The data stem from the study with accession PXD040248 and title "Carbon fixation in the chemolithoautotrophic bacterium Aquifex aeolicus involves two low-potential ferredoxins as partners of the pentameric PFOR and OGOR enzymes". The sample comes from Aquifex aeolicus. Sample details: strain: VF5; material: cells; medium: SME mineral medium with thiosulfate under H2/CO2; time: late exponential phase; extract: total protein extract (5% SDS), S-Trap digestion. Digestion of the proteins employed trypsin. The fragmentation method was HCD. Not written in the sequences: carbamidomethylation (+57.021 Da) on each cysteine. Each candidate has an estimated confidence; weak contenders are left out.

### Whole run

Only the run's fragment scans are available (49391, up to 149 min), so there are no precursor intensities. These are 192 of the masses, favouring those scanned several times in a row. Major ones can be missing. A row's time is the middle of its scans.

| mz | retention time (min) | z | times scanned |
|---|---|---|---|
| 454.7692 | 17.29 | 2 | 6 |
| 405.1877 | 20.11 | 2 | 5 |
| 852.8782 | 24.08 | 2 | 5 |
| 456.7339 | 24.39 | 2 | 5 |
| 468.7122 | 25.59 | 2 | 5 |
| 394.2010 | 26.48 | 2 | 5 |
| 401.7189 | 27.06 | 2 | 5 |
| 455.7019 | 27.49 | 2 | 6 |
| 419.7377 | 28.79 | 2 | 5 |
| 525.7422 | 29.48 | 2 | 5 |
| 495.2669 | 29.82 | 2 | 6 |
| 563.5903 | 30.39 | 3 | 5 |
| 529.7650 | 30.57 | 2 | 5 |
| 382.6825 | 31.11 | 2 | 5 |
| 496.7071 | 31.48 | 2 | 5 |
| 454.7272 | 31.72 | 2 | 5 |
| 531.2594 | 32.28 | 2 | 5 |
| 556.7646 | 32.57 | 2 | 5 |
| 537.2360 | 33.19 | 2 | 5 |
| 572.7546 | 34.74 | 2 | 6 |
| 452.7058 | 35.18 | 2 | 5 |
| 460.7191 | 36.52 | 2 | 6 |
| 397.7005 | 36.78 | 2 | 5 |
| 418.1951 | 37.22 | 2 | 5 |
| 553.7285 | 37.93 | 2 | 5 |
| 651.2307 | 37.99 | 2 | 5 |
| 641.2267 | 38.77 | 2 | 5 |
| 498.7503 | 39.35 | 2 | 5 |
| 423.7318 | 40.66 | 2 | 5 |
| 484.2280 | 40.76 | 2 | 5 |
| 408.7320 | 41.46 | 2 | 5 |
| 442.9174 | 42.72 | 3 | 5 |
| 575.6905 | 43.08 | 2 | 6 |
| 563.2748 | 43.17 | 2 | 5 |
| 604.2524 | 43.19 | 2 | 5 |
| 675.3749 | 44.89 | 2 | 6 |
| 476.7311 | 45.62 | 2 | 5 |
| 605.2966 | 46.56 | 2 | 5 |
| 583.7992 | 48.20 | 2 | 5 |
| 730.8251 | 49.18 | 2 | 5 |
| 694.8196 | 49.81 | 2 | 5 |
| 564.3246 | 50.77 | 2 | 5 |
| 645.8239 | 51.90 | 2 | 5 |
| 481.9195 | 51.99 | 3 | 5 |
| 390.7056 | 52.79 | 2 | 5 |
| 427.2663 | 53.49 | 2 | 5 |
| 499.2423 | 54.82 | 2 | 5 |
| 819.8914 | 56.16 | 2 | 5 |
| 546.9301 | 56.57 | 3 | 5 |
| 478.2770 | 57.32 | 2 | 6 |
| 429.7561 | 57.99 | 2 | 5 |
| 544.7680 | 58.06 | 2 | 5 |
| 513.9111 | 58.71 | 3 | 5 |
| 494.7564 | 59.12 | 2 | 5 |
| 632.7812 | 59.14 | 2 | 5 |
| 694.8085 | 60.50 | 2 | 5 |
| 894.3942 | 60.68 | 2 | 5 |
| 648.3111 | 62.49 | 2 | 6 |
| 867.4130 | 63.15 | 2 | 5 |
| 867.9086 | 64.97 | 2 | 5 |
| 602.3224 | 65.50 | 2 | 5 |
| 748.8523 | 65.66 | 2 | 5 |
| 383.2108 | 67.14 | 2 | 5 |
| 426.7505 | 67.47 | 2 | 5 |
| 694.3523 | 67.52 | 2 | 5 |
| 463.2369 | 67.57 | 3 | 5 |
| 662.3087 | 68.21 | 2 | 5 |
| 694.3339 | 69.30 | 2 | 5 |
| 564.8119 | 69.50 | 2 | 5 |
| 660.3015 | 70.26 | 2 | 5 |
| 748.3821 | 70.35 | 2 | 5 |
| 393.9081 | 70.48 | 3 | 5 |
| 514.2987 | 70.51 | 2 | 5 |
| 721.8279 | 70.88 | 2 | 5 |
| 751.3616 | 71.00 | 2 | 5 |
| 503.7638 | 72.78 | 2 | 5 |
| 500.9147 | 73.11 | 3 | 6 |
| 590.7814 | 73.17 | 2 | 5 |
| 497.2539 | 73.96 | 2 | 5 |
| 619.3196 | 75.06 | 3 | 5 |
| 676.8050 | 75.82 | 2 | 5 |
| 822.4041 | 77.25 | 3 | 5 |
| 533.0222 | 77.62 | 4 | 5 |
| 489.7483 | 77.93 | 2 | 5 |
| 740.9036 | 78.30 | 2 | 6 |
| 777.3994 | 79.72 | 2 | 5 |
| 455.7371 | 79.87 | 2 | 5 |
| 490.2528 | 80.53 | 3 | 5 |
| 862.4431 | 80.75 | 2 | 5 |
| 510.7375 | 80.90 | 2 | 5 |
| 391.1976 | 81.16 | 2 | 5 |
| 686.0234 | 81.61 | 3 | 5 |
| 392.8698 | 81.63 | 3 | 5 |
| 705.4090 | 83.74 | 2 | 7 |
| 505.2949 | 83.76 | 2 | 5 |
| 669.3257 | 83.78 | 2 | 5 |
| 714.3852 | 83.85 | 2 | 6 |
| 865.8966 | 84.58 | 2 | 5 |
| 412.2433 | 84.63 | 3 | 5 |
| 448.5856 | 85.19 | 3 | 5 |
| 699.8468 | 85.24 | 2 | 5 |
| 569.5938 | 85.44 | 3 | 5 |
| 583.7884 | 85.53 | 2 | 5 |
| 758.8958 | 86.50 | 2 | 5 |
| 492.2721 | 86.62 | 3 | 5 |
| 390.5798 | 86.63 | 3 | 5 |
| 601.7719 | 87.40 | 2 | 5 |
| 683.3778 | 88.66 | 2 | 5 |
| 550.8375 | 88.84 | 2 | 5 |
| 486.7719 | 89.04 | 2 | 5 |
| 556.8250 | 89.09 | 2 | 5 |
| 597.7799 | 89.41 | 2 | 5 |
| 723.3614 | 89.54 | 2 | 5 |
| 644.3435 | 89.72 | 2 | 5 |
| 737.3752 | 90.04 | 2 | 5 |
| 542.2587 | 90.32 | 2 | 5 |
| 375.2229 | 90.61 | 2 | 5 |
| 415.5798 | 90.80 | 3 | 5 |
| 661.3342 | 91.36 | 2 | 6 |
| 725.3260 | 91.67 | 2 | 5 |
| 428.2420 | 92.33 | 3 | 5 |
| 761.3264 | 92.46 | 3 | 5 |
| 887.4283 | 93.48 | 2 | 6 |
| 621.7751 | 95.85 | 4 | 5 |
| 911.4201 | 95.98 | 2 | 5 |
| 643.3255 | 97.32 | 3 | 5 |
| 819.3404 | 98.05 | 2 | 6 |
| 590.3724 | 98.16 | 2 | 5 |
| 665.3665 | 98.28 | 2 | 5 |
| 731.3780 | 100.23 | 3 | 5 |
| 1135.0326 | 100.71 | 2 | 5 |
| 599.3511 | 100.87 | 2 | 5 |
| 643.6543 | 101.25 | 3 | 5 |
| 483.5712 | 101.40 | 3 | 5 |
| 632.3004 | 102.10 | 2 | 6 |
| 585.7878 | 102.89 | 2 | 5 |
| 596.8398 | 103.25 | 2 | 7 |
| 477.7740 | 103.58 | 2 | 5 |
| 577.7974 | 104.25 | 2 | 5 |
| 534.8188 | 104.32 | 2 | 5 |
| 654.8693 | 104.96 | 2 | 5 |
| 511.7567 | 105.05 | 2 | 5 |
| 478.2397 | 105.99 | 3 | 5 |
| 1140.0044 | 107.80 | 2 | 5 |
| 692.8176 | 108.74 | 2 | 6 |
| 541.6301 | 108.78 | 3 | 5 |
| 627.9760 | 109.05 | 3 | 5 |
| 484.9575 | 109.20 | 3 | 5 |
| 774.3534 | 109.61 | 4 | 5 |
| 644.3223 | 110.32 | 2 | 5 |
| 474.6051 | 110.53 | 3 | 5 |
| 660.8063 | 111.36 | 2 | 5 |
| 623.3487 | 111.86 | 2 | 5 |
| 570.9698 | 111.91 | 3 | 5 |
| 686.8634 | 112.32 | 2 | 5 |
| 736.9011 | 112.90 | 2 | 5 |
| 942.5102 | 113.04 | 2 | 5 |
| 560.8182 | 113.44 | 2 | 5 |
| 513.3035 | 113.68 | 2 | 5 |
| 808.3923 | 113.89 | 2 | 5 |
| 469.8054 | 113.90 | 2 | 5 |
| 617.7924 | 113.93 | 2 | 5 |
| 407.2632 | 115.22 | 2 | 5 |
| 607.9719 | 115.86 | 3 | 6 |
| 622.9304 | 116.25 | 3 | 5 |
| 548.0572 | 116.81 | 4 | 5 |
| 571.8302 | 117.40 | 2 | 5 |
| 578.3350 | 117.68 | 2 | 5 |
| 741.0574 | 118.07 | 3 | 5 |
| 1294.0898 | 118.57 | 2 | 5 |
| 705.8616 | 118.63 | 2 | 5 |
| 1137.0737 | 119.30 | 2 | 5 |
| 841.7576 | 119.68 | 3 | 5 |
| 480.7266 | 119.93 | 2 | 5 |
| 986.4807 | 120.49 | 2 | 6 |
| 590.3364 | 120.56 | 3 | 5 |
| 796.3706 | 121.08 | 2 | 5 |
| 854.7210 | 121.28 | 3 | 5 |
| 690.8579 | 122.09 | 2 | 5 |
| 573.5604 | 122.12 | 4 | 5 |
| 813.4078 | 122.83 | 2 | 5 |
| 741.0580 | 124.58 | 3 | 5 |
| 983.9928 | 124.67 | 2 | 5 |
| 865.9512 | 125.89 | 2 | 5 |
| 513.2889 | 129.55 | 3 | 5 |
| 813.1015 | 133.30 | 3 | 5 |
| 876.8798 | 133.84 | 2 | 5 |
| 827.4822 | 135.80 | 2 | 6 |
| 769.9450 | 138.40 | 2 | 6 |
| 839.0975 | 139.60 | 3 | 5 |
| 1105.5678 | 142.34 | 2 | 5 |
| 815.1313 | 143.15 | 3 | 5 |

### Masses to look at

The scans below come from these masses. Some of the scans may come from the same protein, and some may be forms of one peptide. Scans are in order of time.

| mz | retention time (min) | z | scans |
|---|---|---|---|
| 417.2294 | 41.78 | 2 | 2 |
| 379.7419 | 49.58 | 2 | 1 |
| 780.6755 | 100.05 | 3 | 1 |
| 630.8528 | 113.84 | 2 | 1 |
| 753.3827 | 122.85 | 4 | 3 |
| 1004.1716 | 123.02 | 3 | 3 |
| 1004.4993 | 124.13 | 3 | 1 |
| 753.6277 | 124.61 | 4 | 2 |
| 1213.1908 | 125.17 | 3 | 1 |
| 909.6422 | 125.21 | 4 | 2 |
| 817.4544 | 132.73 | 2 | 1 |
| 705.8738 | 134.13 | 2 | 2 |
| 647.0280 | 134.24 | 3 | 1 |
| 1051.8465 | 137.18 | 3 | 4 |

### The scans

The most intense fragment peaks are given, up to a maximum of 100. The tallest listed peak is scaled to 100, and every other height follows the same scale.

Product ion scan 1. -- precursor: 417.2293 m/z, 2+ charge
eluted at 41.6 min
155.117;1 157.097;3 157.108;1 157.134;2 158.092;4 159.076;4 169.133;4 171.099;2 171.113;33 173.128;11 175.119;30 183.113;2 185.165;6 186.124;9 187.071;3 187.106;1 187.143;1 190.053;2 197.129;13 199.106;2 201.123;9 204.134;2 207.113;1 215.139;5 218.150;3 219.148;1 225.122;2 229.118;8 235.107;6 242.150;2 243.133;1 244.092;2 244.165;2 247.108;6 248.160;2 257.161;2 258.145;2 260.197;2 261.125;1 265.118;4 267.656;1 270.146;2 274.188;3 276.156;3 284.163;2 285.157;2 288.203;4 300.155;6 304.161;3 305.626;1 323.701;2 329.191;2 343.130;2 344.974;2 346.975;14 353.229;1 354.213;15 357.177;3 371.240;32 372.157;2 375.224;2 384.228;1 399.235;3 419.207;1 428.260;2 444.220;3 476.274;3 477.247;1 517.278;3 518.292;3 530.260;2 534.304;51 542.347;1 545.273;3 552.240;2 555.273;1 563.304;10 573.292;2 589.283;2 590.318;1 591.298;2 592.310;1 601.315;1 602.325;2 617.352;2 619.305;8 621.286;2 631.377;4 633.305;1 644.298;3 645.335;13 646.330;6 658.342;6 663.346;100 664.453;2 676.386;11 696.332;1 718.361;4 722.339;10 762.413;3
Fragment assignments:
  157.108 y1-H2O
  158.092 y1-NH3
  169.133 internal-PV-CO
  171.113 b2
  175.119 y1
  197.129 internal-PV
  201.123 internal-VE-CO
  229.118 internal-VE
  257.161 y2-NH3
  261.125 internal-YP
  267.656 y4(2+)
  274.188 y2
  300.155 b3
  353.229 y3-H2O
  354.213 y3-NH3
  371.240 y3
  517.278 y4-NH3
  534.304 y4
  645.335 y5-H2O
  663.346 y5
  762.413 y6
Sequences that fit:
* AVEYPVR (confident)
From: 3-oxoacyl-[acyl-carrier-protein] synthase 2 (fabF, O67612)

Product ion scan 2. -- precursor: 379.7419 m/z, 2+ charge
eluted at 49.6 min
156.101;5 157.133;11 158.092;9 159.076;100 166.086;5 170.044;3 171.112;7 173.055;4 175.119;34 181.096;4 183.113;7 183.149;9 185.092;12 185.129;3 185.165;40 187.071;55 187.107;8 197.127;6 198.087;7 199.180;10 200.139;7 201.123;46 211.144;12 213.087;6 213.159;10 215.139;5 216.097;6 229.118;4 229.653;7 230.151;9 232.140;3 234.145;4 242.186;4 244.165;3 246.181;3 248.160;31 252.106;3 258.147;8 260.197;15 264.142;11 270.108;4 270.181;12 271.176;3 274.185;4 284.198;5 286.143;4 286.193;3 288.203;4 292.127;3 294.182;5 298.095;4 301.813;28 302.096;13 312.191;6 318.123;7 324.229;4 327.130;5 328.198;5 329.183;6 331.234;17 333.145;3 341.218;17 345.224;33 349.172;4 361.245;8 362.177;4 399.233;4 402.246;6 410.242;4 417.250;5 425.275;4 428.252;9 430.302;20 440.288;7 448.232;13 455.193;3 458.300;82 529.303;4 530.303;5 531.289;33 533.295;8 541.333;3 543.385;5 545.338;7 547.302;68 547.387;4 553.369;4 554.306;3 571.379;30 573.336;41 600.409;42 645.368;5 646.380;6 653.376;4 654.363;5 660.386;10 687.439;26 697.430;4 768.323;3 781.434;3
Fragment assignments:
  159.076 b2
  198.087 b3-H2O
  216.097 b3
  242.186 y2-H2O
  258.147 internal-SGL
  260.197 y2
  270.181 internal-GLV
  284.198 internal-LVA
  329.183 b4
  331.234 y3
  341.218 internal-GLVA
  410.242 b5-H2O
  428.252 b5
  430.302 y4
  543.385 y5
  600.409 y6
  687.439 y7
Sequences that fit:
* ASGLVAIK (confident)
From: 3-oxoacyl-[acyl-carrier-protein] synthase 2 (fabF, O67612)

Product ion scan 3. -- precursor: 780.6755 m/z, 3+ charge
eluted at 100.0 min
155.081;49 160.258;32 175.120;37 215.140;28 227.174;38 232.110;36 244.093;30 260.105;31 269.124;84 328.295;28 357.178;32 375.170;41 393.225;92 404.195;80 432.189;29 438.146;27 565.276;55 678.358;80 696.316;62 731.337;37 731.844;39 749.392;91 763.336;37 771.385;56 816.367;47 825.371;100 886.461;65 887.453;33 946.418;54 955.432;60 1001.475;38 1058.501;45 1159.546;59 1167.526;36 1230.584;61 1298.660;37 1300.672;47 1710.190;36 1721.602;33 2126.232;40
Fragment assignments:
  155.081 b2
  175.120 y1
  232.110 internal-CV-CO
  244.093 internal-GDA
  260.105 internal-CV
  269.124 b3
  357.178 internal-AIGD
  393.225 y3
  404.195 a4
  432.189 b4
  438.146 internal-NYC
  565.276 y5
  678.358 y6
  731.337 y14(2+)
  731.844 y14(2+) isotope
  749.392 y7
  816.367 y16-H2O(2+)
  825.371 y16(2+)
  886.461 y8
  946.418 y18-NH3(2+)
  1001.475 y9
  1058.501 y10
  1159.546 y11
  1230.584 y12
Sequences that fit:
* GPNYCVTSACATGN(+0.98)HAIGDAFR (fairly confident)
From: 3-oxoacyl-[acyl-carrier-protein] synthase 2 (fabF, O67612)

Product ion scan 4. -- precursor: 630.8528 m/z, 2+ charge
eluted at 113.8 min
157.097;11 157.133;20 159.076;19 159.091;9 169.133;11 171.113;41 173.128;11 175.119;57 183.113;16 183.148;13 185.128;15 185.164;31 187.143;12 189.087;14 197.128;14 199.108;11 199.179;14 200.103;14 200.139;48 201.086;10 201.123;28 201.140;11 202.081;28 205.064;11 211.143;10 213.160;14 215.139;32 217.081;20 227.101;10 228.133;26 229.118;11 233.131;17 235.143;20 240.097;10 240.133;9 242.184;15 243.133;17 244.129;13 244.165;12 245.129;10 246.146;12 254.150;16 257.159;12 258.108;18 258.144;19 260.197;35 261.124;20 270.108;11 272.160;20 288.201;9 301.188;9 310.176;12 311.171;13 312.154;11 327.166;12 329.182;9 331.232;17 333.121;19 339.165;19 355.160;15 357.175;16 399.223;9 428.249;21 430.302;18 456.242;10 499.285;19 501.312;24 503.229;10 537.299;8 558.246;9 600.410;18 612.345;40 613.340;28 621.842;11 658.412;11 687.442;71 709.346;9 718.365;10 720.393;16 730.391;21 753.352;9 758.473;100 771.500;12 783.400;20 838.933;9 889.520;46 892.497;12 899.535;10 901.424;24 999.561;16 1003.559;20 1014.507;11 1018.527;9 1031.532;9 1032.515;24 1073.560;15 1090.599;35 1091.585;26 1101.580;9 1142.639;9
Relative to scan 2, the neutral mass is about 502.22 Da heavier. Recurring here: scan 2's y2, y3, y4, y6 and y7.
Fragment assignments:
  171.113 b2
  240.133 b3-H2O
  242.184 y2-H2O
  258.144 b3
  260.197 y2
  329.182 internal-ASGL
  331.232 y3
  333.121 internal-SNM
  355.160 b4-NH3
  430.302 y4
  503.229 b5
  600.410 y6
  621.842 parent-H2O(2+)
  687.442 y7
  758.473 y8
  889.520 y9
  1003.559 y10
  1073.560 y11-NH3
  1090.599 y11
Sequences that fit:
* GISNMASGLVAIK (confident)
From: 3-oxoacyl-[acyl-carrier-protein] synthase 2 (fabF, O67612)

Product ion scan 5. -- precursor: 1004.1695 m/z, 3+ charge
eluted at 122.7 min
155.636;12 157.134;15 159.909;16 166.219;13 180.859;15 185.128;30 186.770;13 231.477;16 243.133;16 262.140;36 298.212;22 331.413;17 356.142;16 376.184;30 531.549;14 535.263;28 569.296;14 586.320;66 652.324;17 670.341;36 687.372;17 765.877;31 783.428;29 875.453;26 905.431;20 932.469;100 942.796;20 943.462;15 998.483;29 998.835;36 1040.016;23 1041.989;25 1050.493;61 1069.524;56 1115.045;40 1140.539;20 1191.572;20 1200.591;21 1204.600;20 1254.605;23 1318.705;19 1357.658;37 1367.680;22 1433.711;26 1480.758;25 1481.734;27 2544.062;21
Fragment assignments:
  157.134 a2
  185.128 b2
  243.133 internal-LE
  262.140 y2
  298.212 b3
  376.184 y3
  535.263 y10(2+)
  569.296 y5-NH3
  586.320 y5
  652.324 b7-H2O
  670.341 b7
  687.372 y6
  765.877 y14(2+)
  783.428 b8
  875.453 y8
  932.469 y9
  942.796 y26(3+)
  998.483 parent-NH3(3+)
  1040.016 b19(2+)
  1041.989 y19-NH3(2+)
  1050.493 y19(2+)
  1069.524 y10
  1204.600 b23-NH3(2+)
  1254.605 y12
  1367.680 y13
  1480.758 b14
Sequences that fit:
* LALEDAGIKPEEVDYINAHGTSTPLNDK (confident)
From: 3-oxoacyl-[acyl-carrier-protein] synthase 2 (fabF, O67612)

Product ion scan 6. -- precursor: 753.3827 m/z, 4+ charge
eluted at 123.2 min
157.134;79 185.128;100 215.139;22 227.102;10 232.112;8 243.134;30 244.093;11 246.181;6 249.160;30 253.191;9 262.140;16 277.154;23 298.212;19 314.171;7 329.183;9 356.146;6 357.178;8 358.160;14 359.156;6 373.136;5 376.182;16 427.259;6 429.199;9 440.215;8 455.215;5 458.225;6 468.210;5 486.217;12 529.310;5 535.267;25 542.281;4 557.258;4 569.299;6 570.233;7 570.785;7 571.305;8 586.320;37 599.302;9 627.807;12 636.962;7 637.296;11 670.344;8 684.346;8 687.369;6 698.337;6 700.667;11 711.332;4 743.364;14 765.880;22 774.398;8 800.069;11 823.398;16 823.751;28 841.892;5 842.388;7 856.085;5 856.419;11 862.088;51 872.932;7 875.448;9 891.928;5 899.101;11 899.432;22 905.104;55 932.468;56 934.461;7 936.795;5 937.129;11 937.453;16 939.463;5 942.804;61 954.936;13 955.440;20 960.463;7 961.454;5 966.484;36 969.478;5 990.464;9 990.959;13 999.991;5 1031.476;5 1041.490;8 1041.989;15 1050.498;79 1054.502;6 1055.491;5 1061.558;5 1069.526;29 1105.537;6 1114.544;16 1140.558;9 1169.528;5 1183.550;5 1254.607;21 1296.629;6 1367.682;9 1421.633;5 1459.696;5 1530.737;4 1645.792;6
The same neutral mass as scan 5, in a different charge state. The peaks in common include scan 5's y9, y10, y10(2+), y12, y13, y14(2+), y19(2+) and y26(3+).
Fragment assignments:
  157.134 a2
  185.128 b2
  215.139 internal-LE-CO
  227.102 internal-PE
  243.134 internal-LE
  244.093 internal-DAG
  249.160 internal-YI-CO
  262.140 y2
  277.154 internal-YI
  298.212 b3
  314.171 internal-ALE
  356.146 internal-PEE
  357.178 y10(3+)
  358.160 internal-LED
  359.156 y3-NH3
  373.136 internal-EDAG
  376.182 y3
  427.259 b4
  429.199 internal-ALED
  440.215 internal-PLND
  455.215 internal-PEEV
  458.225 y9-NH3(2+)
  535.267 y10(2+)
  542.281 b5
  569.299 y5-NH3
  570.785 y11(2+)
  586.320 y5
  627.807 y12(2+)
  670.344 b7
  684.346 y13(2+)
  687.369 y6
  700.667 y19(3+)
  743.364 y20(3+)
  765.880 y14(2+)
  774.398 y7
  800.069 y22(3+)
  823.398 y15(2+)
  823.751 y23(3+)
  862.088 y24(3+)
  872.932 y16(2+)
  875.448 y8
  905.104 y25(3+)
  932.468 y9
  937.453 y17(2+)
  942.804 y26(3+)
  966.484 y27(3+)
  1041.490 y19-H2O(2+)
  1041.989 y19-NH3(2+)
  1050.498 y19(2+)
  1069.526 y10
  1105.537 y20-H2O(2+)
  1114.544 y20(2+)
  1140.558 y11
  1254.607 y12
  1367.682 y13
  1645.792 y15
Sequences that fit:
* LALEDAGIKPEEVDYINAHGTSTPLNDK (confident)
From: 3-oxoacyl-[acyl-carrier-protein] synthase 2 (fabF, O67612)

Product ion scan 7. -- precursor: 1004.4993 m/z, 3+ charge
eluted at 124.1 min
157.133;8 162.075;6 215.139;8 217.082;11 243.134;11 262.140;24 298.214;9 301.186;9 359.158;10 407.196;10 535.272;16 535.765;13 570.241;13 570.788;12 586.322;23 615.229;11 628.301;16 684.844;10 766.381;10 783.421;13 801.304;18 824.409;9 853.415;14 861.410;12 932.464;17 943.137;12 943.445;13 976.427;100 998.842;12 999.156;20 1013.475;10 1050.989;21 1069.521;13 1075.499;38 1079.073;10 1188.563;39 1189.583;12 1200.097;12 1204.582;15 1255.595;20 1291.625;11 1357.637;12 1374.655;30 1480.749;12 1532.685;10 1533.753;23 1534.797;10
Compared with scan 6, the neutral mass is about 0.97 Da heavier. Shared peaks include scan 6's b3, y2, y5, y9, y10, y10(2+) and y11(2+). Shifted by that mass, divided by the ion's charge: that scan's y12 to 1255.595, y12(2+) to 628.301, y13(2+) to 684.844, y14(2+) to 766.381, y19(2+) to 1050.989.
Fragment assignments:
  157.133 a2
  262.140 y2
  298.214 b3
  359.158 y3-NH3
  535.272 y10(2+)
  570.241 internal-PEEVD
  570.788 y11(2+)
  586.322 y5
  628.301 y12(2+)
  684.844 y13(2+)
  766.381 y14(2+)
  783.421 b8
  932.464 y9
  998.842 parent-NH3(3+)
  1050.989 y19(2+)
  1069.521 y10
  1200.097 y22(2+)
  1204.582 b23-H2O(2+)
  1255.595 y12
  1357.637 y25(2+)
  1480.749 b14
Sequences that fit:
* LALEDAGIKPEEVDYIN(+0.98)AHGTSTPLNDK (fairly confident)
From: 3-oxoacyl-[acyl-carrier-protein] synthase 2 (fabF, O67612)

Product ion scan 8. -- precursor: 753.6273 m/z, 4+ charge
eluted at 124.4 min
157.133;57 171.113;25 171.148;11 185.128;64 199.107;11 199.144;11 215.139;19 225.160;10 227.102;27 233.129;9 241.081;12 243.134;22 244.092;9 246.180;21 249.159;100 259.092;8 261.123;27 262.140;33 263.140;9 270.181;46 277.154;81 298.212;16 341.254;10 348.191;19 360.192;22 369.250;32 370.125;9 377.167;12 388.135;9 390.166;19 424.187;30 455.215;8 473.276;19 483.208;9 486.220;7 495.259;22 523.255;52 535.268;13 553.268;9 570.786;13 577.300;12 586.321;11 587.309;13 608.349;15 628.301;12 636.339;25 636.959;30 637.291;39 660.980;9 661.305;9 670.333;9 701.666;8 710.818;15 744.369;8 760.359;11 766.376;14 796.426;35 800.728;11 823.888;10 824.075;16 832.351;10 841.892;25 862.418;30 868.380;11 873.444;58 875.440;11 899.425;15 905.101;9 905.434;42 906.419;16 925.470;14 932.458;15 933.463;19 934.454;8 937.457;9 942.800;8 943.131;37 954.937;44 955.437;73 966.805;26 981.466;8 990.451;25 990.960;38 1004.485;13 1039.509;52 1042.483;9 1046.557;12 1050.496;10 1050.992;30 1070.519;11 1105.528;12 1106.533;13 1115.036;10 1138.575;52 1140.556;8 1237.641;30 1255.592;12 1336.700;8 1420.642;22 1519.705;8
Same neutral mass as scan 7, in a different charge state and at about the same time. Shared peaks include that scan's y5, y9, y10(2+), y11(2+), y12, y12(2+), y14(2+) and y19(2+).
Fragment assignments:
  157.133 a2
  185.128 b2
  244.092 internal-DAG
  262.140 y2
  298.212 b3
  455.215 internal-PEEV
  535.268 y10(2+)
  570.786 y11(2+)
  586.321 y5
  628.301 y12(2+)
  670.333 b7
  766.376 y14(2+)
  823.888 y15(2+)
  824.075 y23(3+)
  862.418 y24(3+)
  875.440 y8
  905.434 y25(3+)
  932.458 y9
  943.131 y26(3+)
  966.805 y27(3+)
  1042.483 y19-NH3(2+)
  1050.992 y19(2+)
  1106.533 y20-NH3(2+)
  1115.036 y20(2+)
  1140.556 y11
  1255.592 y12
Sequences that fit:
* LALEDAGIKPEEVDYIN(+0.98)AHGTSTPLNDK (fairly confident)
From: 3-oxoacyl-[acyl-carrier-protein] synthase 2 (fabF, O67612)

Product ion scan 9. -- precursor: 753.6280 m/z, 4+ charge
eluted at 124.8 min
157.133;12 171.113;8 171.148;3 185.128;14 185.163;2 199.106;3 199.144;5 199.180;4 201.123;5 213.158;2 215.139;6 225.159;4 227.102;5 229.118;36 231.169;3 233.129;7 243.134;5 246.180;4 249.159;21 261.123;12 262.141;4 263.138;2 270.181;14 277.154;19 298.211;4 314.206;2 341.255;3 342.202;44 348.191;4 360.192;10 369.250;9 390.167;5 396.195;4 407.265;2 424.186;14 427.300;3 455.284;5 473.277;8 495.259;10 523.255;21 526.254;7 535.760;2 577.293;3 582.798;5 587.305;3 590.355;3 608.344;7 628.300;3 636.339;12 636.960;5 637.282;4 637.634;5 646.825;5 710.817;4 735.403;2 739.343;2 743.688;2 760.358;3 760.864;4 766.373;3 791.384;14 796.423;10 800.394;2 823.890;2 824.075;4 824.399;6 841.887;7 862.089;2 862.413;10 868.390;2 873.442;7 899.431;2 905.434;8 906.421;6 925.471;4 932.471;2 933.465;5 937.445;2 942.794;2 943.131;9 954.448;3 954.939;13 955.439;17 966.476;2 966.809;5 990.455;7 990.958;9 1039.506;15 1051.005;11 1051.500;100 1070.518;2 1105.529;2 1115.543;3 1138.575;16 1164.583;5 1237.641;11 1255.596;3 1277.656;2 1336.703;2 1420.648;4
The same precursor as scan 8 and at about the same time. A modification may sit on another residue here, which would move the fragments between the two sites. The peaks in common include that scan's y14(2+), y15(2+), y19(2+), y23(3+), y24(3+), y25(3+), y26(3+) and y27(3+).
Fragment assignments:
  157.133 a2
  185.128 b2
  262.141 y2
  298.211 b3
  535.760 y10(2+)
  587.305 y5
  628.300 y12(2+)
  743.688 y20(3+)
  766.373 y14(2+)
  800.394 y22(3+)
  823.890 y15(2+)
  824.075 y23(3+)
  862.413 y24(3+)
  905.434 y25(3+)
  933.465 y9
  943.131 y26(3+)
  966.809 y27(3+)
  1051.005 y19(2+)
  1070.518 y10
  1255.596 y12
Sequences that fit:
* LALEDAGIKPEEVDYINAHGTSTPLN(+0.98)DK (fairly confident)
From: 3-oxoacyl-[acyl-carrier-protein] synthase 2 (fabF, O67612)

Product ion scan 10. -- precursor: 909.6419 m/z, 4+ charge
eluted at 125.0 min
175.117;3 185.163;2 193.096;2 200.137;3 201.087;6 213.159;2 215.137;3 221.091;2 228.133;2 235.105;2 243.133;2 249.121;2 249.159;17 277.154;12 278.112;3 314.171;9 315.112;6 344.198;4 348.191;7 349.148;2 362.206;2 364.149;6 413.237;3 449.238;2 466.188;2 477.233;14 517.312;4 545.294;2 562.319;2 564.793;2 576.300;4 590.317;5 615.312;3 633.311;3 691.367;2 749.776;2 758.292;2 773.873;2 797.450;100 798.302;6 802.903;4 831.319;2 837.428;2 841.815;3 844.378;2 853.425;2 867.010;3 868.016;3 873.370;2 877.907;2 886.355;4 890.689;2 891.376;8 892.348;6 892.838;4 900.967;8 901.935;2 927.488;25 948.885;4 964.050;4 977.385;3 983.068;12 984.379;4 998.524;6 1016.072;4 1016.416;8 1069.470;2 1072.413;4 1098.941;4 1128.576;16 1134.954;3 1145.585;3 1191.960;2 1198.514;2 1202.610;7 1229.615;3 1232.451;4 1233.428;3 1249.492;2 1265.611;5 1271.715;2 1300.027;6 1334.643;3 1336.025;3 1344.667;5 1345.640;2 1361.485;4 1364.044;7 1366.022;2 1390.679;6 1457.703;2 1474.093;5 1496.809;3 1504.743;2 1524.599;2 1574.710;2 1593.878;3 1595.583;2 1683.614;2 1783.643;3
Fragment assignments:
  175.117 y1
  249.159 a2
  277.154 b2
  278.112 internal-GYG
  314.171 internal-AEL
  348.191 b3
  349.148 internal-GYGA
  364.149 internal-YAE
  413.237 internal-AELV
  449.238 a4
  466.188 y3
  477.233 b4
  562.319 a5
  590.317 b5
  749.776 y12(2+)
  758.292 y5
  798.302 y13(2+)
  841.815 y14(2+)
  867.010 y22(3+)
  886.355 y7
  890.689 y23(3+)
  892.348 y15(2+)
  948.885 y16(2+)
  964.050 y25(3+)
  983.068 y26(3+)
  1016.072 y27(3+)
  1072.413 y9
  1098.941 y18(2+)
  1191.960 y20(2+)
  1232.451 y10
  1249.492 y21(2+)
  1300.027 y22(2+)
  1361.485 y11
  1364.044 y24(2+)
  1474.093 y26(2+)
  1595.583 y13
Sequences that fit:
* IYAELVGYGATDDAYHITSPHECGEGAYECMR (confident)
From: 3-oxoacyl-[acyl-carrier-protein] synthase 2 (fabF, O67612)

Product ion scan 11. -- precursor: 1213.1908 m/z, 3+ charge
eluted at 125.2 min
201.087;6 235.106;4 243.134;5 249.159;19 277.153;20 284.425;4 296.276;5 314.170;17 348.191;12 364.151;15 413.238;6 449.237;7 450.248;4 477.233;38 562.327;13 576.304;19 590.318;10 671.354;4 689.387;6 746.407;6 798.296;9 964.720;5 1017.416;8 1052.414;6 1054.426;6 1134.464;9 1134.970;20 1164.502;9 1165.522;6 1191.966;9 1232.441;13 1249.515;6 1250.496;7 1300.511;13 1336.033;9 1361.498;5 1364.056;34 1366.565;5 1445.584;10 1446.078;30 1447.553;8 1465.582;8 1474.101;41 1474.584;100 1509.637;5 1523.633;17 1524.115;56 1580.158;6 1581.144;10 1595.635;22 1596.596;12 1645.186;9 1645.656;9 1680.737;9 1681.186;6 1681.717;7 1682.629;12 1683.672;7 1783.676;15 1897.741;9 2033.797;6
Fragment assignments:
  201.087 internal-AE
  235.106 internal-YA
  243.134 internal-EL
  249.159 a2
  277.153 b2
  314.170 internal-AEL
  348.191 b3
  364.151 internal-YAE
  413.238 internal-AELV
  449.237 a4
  477.233 b4
  562.327 a5
  590.318 b5
  689.387 b6
  746.407 b7
  798.296 y13(2+)
  1017.416 y17(2+)
  1054.426 y9-H2O
  1134.464 y19(2+)
  1134.970 y19(2+) isotope
  1191.966 y20(2+)
  1232.441 y10
  1249.515 y21(2+)
  1361.498 y11
  1364.056 y24(2+)
  1445.584 y25(2+)
  1446.078 y25(2+) isotope
  1465.582 y26-NH3(2+)
  1474.101 y26(2+)
  1523.633 y27(2+)
  1580.158 y28(2+)
  1595.635 y13
  1682.629 y14
  1783.676 y15
  2033.797 y17
Sequences that fit:
* IYAELVGYGATDDAYHITSPHECGEGAYECMR at M+2 (confident)
From: 3-oxoacyl-[acyl-carrier-protein] synthase 2 (fabF, O67612)

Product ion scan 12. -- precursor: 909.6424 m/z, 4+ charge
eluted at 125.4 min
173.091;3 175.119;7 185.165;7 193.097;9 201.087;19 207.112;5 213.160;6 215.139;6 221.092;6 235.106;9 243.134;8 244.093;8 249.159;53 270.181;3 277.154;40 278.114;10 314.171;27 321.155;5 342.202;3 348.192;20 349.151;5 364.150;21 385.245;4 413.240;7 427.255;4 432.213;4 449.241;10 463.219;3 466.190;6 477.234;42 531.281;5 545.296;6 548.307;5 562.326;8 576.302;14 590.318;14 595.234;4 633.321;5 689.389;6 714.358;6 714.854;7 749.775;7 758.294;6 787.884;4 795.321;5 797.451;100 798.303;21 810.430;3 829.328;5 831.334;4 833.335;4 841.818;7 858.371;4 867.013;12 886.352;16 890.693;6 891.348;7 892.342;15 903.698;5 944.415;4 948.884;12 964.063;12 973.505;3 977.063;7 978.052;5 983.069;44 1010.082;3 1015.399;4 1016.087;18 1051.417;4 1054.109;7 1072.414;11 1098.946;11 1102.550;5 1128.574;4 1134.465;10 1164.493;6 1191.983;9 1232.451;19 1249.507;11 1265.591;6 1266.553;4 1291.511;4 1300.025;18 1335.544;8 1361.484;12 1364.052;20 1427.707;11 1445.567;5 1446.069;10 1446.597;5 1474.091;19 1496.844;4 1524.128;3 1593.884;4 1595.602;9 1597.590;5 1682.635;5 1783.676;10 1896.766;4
Same precursor as scan 10 and at about the same time. Recurring here: that scan's y22(2+), y22(3+), y23(3+), y24(2+), y25(3+), y26(2+), y26(3+) and y27(3+).
Fragment assignments:
  173.091 internal-AT
  175.119 y1
  185.165 internal-LV-CO
  193.097 internal-GY-CO
  201.087 internal-AE
  207.112 internal-YA-CO
  213.160 internal-LV
  215.139 internal-IT
  221.092 internal-GY
  235.106 internal-YA
  243.134 internal-EL
  244.093 internal-GEG
  249.159 a2
  270.181 internal-LVG
  277.154 b2
  278.114 internal-GYG
  314.171 internal-AEL
  342.202 internal-ELV
  348.192 b3
  349.151 internal-GYGA
  364.150 internal-YAE
  413.240 internal-AELV
  449.241 a4
  466.190 y3
  477.234 b4
  562.326 a5
  590.318 b5
  595.234 y4
  689.389 b6
  749.775 y12(2+)
  758.294 y5
  798.303 y13(2+)
  829.328 y6
  833.335 y21(3+)
  841.818 y14(2+)
  867.013 y22(3+)
  886.352 y7
  890.693 y23(3+)
  892.342 y15(2+)
  948.884 y16(2+)
  964.063 y25(3+)
  983.069 y26(3+)
  1015.399 y8
  1016.087 y27(3+)
  1072.414 y9
  1098.946 y18(2+)
  1134.465 y19(2+)
  1191.983 y20(2+)
  1232.451 y10
  1249.507 y21(2+)
  1291.511 y22-NH3(2+)
  1300.025 y22(2+)
  1335.544 y23(2+)
  1361.484 y11
  1364.052 y24(2+)
  1445.567 y25(2+)
  1446.069 y25(2+) isotope
  1474.091 y26(2+)
  1595.602 y13
  1682.635 y14
  1783.676 y15
  1896.766 y16
Sequences that fit:
* IYAELVGYGATDDAYHITSPHECGEGAYECMR (confident)
From: 3-oxoacyl-[acyl-carrier-protein] synthase 2 (fabF, O67612)

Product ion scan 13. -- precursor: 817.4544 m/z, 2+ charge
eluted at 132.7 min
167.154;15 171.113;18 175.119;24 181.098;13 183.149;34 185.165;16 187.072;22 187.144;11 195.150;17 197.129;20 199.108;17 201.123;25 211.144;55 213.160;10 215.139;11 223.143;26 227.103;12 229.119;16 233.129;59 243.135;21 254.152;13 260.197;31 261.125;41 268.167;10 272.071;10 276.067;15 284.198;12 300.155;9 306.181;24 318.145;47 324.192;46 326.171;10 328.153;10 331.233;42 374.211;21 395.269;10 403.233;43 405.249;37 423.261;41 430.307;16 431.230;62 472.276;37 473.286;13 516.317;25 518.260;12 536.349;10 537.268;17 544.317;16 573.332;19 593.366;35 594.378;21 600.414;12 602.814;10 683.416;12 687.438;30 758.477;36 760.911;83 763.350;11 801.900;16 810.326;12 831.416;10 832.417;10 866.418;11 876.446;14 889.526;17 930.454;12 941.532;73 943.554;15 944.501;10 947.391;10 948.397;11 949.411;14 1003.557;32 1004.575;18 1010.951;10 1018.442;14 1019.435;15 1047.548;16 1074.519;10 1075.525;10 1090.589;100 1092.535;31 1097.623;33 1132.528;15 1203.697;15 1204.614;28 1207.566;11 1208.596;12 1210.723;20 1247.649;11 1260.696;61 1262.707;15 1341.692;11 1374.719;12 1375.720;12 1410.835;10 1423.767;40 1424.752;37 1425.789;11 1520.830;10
Compared with scan 4, this peptide measures about 373.20 Da heavier. Recurring here: that scan's y3, y4, y6, y7, y8, y9, y10 and y11. Shifted by that mass: scan 4's b2 to 544.317 (b5 here).
Fragment assignments:
  183.149 a2
  211.144 b2
  260.197 y2
  284.198 internal-LVA
  318.145 internal-PYG
  331.233 y3
  374.211 b3
  403.233 a4
  430.307 y4
  431.230 b4
  516.317 a5
  518.260 internal-PYGIS
  544.317 b5
  600.414 y6
  687.438 y7
  758.477 y8
  760.911 y15(2+)
  889.526 y9
  930.454 b9-NH3
  1003.557 y10
  1090.589 y11
  1203.697 y12
  1204.614 b12
  1260.696 y13
  1374.719 b14
  1375.720 b14 isotope
  1423.767 y14
  1520.830 y15
Sequences that fit:
* IPYGISNMASGLVAIK (confident)
From: 3-oxoacyl-[acyl-carrier-protein] synthase 2 (fabF, O67612)

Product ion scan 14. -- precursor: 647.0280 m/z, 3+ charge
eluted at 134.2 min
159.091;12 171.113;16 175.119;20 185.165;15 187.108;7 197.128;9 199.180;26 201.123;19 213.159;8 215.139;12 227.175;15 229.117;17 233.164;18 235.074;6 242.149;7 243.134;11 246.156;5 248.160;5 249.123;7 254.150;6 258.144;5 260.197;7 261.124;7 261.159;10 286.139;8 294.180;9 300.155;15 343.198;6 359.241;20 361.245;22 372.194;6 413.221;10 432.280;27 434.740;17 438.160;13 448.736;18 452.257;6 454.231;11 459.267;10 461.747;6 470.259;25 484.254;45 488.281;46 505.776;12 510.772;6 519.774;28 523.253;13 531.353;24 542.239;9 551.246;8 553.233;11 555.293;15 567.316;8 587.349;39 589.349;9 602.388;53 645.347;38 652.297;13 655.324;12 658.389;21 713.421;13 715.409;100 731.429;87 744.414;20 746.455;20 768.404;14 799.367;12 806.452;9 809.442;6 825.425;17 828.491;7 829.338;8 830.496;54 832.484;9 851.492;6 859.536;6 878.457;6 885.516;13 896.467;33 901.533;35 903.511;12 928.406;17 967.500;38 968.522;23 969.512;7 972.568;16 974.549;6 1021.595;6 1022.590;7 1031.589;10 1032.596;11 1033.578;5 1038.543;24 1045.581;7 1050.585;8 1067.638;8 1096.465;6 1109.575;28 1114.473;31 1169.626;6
Fragment assignments:
  235.074 b2
  242.149 internal-LGA
  260.197 y2
  300.155 internal-AVE
  343.198 internal-AVAT
  361.245 y3
  413.221 b8(2+)
  432.280 y4
  448.736 b9(2+)
  484.254 b10(2+)
  510.772 b11-H2O(2+)
  519.774 b11(2+)
  531.353 y5
  542.239 b5
  555.293 b12(2+)
  602.388 y6
  655.324 b6
  713.421 y7-H2O
  731.429 y7
  768.404 b7
  825.425 b8
  830.496 y8
  878.457 b9-H2O
  896.467 b9
  901.533 y9
  967.500 b10
  972.568 y10
  1038.543 b11
  1045.581 b12-CH4SO
  1109.575 b12
Sequences that fit:
* SM(+15.99)IGHLLGAAAAVEAVATIK (confident)
From: 3-oxoacyl-[acyl-carrier-protein] synthase 2 (fabF, O67612)

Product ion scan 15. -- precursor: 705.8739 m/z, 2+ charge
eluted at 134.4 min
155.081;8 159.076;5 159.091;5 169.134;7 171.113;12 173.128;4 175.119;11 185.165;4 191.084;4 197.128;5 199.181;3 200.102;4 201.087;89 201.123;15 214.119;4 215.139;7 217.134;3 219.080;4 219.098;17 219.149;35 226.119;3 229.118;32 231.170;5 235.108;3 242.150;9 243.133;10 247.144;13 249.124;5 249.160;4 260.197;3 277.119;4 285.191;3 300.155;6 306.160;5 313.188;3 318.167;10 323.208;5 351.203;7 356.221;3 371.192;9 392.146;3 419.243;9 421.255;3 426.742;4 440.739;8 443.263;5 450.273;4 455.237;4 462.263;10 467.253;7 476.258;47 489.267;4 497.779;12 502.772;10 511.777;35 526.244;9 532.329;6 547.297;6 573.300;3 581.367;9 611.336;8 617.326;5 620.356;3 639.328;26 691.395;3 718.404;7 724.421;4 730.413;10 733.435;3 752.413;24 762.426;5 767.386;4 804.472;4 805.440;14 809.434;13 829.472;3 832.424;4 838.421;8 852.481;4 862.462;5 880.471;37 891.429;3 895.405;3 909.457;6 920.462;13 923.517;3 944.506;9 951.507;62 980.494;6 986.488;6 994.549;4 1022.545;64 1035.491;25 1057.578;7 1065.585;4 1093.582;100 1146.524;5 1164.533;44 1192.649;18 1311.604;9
Fragment assignments:
  171.113 internal-IG
  191.084 a2
  200.102 internal-GAA
  201.087 y2-H2O
  201.123 internal-VE-CO
  214.119 internal-AAA
  219.080 b2
  219.098 y2
  229.118 internal-VE
  242.150 internal-LGA
  300.155 y3-H2O
  313.188 internal-LGAA
  318.167 y3
  371.192 y4-H2O
  421.255 internal-IGHL
  440.739 b9(2+)
  467.253 b10-H2O(2+)
  476.258 b10(2+)
  502.772 b11-H2O(2+)
  511.777 b11(2+)
  526.244 b5
  547.297 b12(2+)
  611.336 a6
  639.328 b6
  724.421 a7
  752.413 b7
  809.434 b8
  852.481 a9
  862.462 b9-H2O
  880.471 b9
  923.517 a10
  951.507 b10
  994.549 a11
  1022.545 b11
  1065.585 a12
  1093.582 b12
  1192.649 b13
Sequences that fit:
* SMIGHLLGAAAAVEA (leaning)
* SMIHGLLGAAAAVEA (doubtful)
Two adjacent residues could be the other way round.
From: 3-oxoacyl-[acyl-carrier-protein] synthase 2 (fabF, O67612), if the peptide is right

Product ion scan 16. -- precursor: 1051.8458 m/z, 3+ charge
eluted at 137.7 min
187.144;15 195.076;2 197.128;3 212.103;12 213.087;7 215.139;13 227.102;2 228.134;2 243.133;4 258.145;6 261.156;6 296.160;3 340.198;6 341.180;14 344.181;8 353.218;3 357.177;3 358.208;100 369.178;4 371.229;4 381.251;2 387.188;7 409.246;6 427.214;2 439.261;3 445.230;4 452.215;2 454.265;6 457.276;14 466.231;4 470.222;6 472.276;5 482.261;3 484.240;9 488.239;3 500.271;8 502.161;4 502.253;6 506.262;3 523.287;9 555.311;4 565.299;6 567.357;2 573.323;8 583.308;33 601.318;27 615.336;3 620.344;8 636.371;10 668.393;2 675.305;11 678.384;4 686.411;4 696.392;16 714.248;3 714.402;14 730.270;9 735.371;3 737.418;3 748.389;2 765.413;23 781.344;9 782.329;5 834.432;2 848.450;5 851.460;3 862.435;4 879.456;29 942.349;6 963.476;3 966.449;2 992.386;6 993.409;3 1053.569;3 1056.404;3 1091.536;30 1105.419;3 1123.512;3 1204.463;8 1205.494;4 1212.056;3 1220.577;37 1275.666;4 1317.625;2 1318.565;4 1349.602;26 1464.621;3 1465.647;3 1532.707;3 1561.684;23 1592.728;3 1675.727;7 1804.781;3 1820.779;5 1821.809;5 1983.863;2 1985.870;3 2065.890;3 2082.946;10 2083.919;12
Fragment assignments:
  187.144 a2
  197.128 b2-H2O
  212.103 internal-NP
  213.087 internal-PD
  215.139 b2
  227.102 internal-PE
  228.134 internal-IN
  243.133 internal-IE
  258.145 internal-TGV
  261.156 y2
  296.160 internal-PPT
  340.198 y3-H2O
  341.180 y3-NH3
  344.181 b3
  357.177 internal-NLE
  358.208 y3
  371.229 internal-TGVI
  387.188 internal-ETGV
  409.246 internal-IPPT
  427.214 b4-H2O
  445.230 b4
  457.276 y4
  484.240 b5-H2O
  502.161 internal-DPEC
  502.253 b5
  523.287 internal-PPTIN
  573.323 a6
  583.308 b6-H2O
  601.318 b6
  620.344 y5
  636.371 internal-PPTINL
  675.305 y11(2+)
  686.411 a7
  696.392 b7-H2O
  714.402 b7
  730.270 internal-PECDLD
  735.371 y6
  781.344 y13(2+)
  848.450 y7
  963.476 y8
  1123.512 y9
  1212.056 y21-NH3(2+)
  1220.577 y21(2+)
  1349.602 y11
  1464.621 y12
  1561.684 y13
  1675.727 y14
  1804.781 y15
Sequences that fit:
* TIETGVIPPTINLENPDPECDLDYVPNK (confident)
From: 3-oxoacyl-[acyl-carrier-protein] synthase 2 (fabF, O67612)

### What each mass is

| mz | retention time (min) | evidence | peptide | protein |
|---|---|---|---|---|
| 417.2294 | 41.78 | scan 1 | AVEYPVR | fabF |
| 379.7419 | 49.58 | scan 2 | ASGLVAIK | fabF |
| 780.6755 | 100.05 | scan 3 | GPNYCVTSACATGN(+0.98)HAIGDAFR | fabF |
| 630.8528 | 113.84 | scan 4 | GISNMASGLVAIK | fabF |
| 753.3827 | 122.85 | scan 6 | LALEDAGIKPEEVDYINAHGTSTPLNDK | fabF |
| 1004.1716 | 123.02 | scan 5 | LALEDAGIKPEEVDYINAHGTSTPLNDK | fabF |
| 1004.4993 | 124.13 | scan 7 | LALEDAGIKPEEVDYIN(+0.98)AHGTSTPLNDK | fabF |
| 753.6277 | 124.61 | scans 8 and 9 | LALEDAGIKPEEVDYIN(+0.98)AHGTSTPLNDK | fabF |
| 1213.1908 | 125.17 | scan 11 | IYAELVGYGATDDAYHITSPHECGEGAYECMR at M+2 | fabF |
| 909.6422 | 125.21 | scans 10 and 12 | IYAELVGYGATDDAYHITSPHECGEGAYECMR | fabF |
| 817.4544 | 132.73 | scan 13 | IPYGISNMASGLVAIK | fabF |
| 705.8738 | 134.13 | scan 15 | SMIGHLLGAAAAVEA (uncertain) | fabF, if the peptide is right |
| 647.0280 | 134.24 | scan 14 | SM(+15.99)IGHLLGAAAAVEAVATIK | fabF |
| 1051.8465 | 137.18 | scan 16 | TIETGVIPPTINLENPDPECDLDYVPNK | fabF |

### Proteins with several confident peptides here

- Scans 1, 2, 3, 4, 5, 6, 7, 8, 9, 10, 11, 12, 13, 14 and 16: 9 peptides of 3-oxoacyl-[acyl-carrier-protein] synthase 2 (fabF, O67612). These scans cover residues 136-151, 156-177, 255-314 and 338-392 of its 415 residues. Scan 15 may belong here too.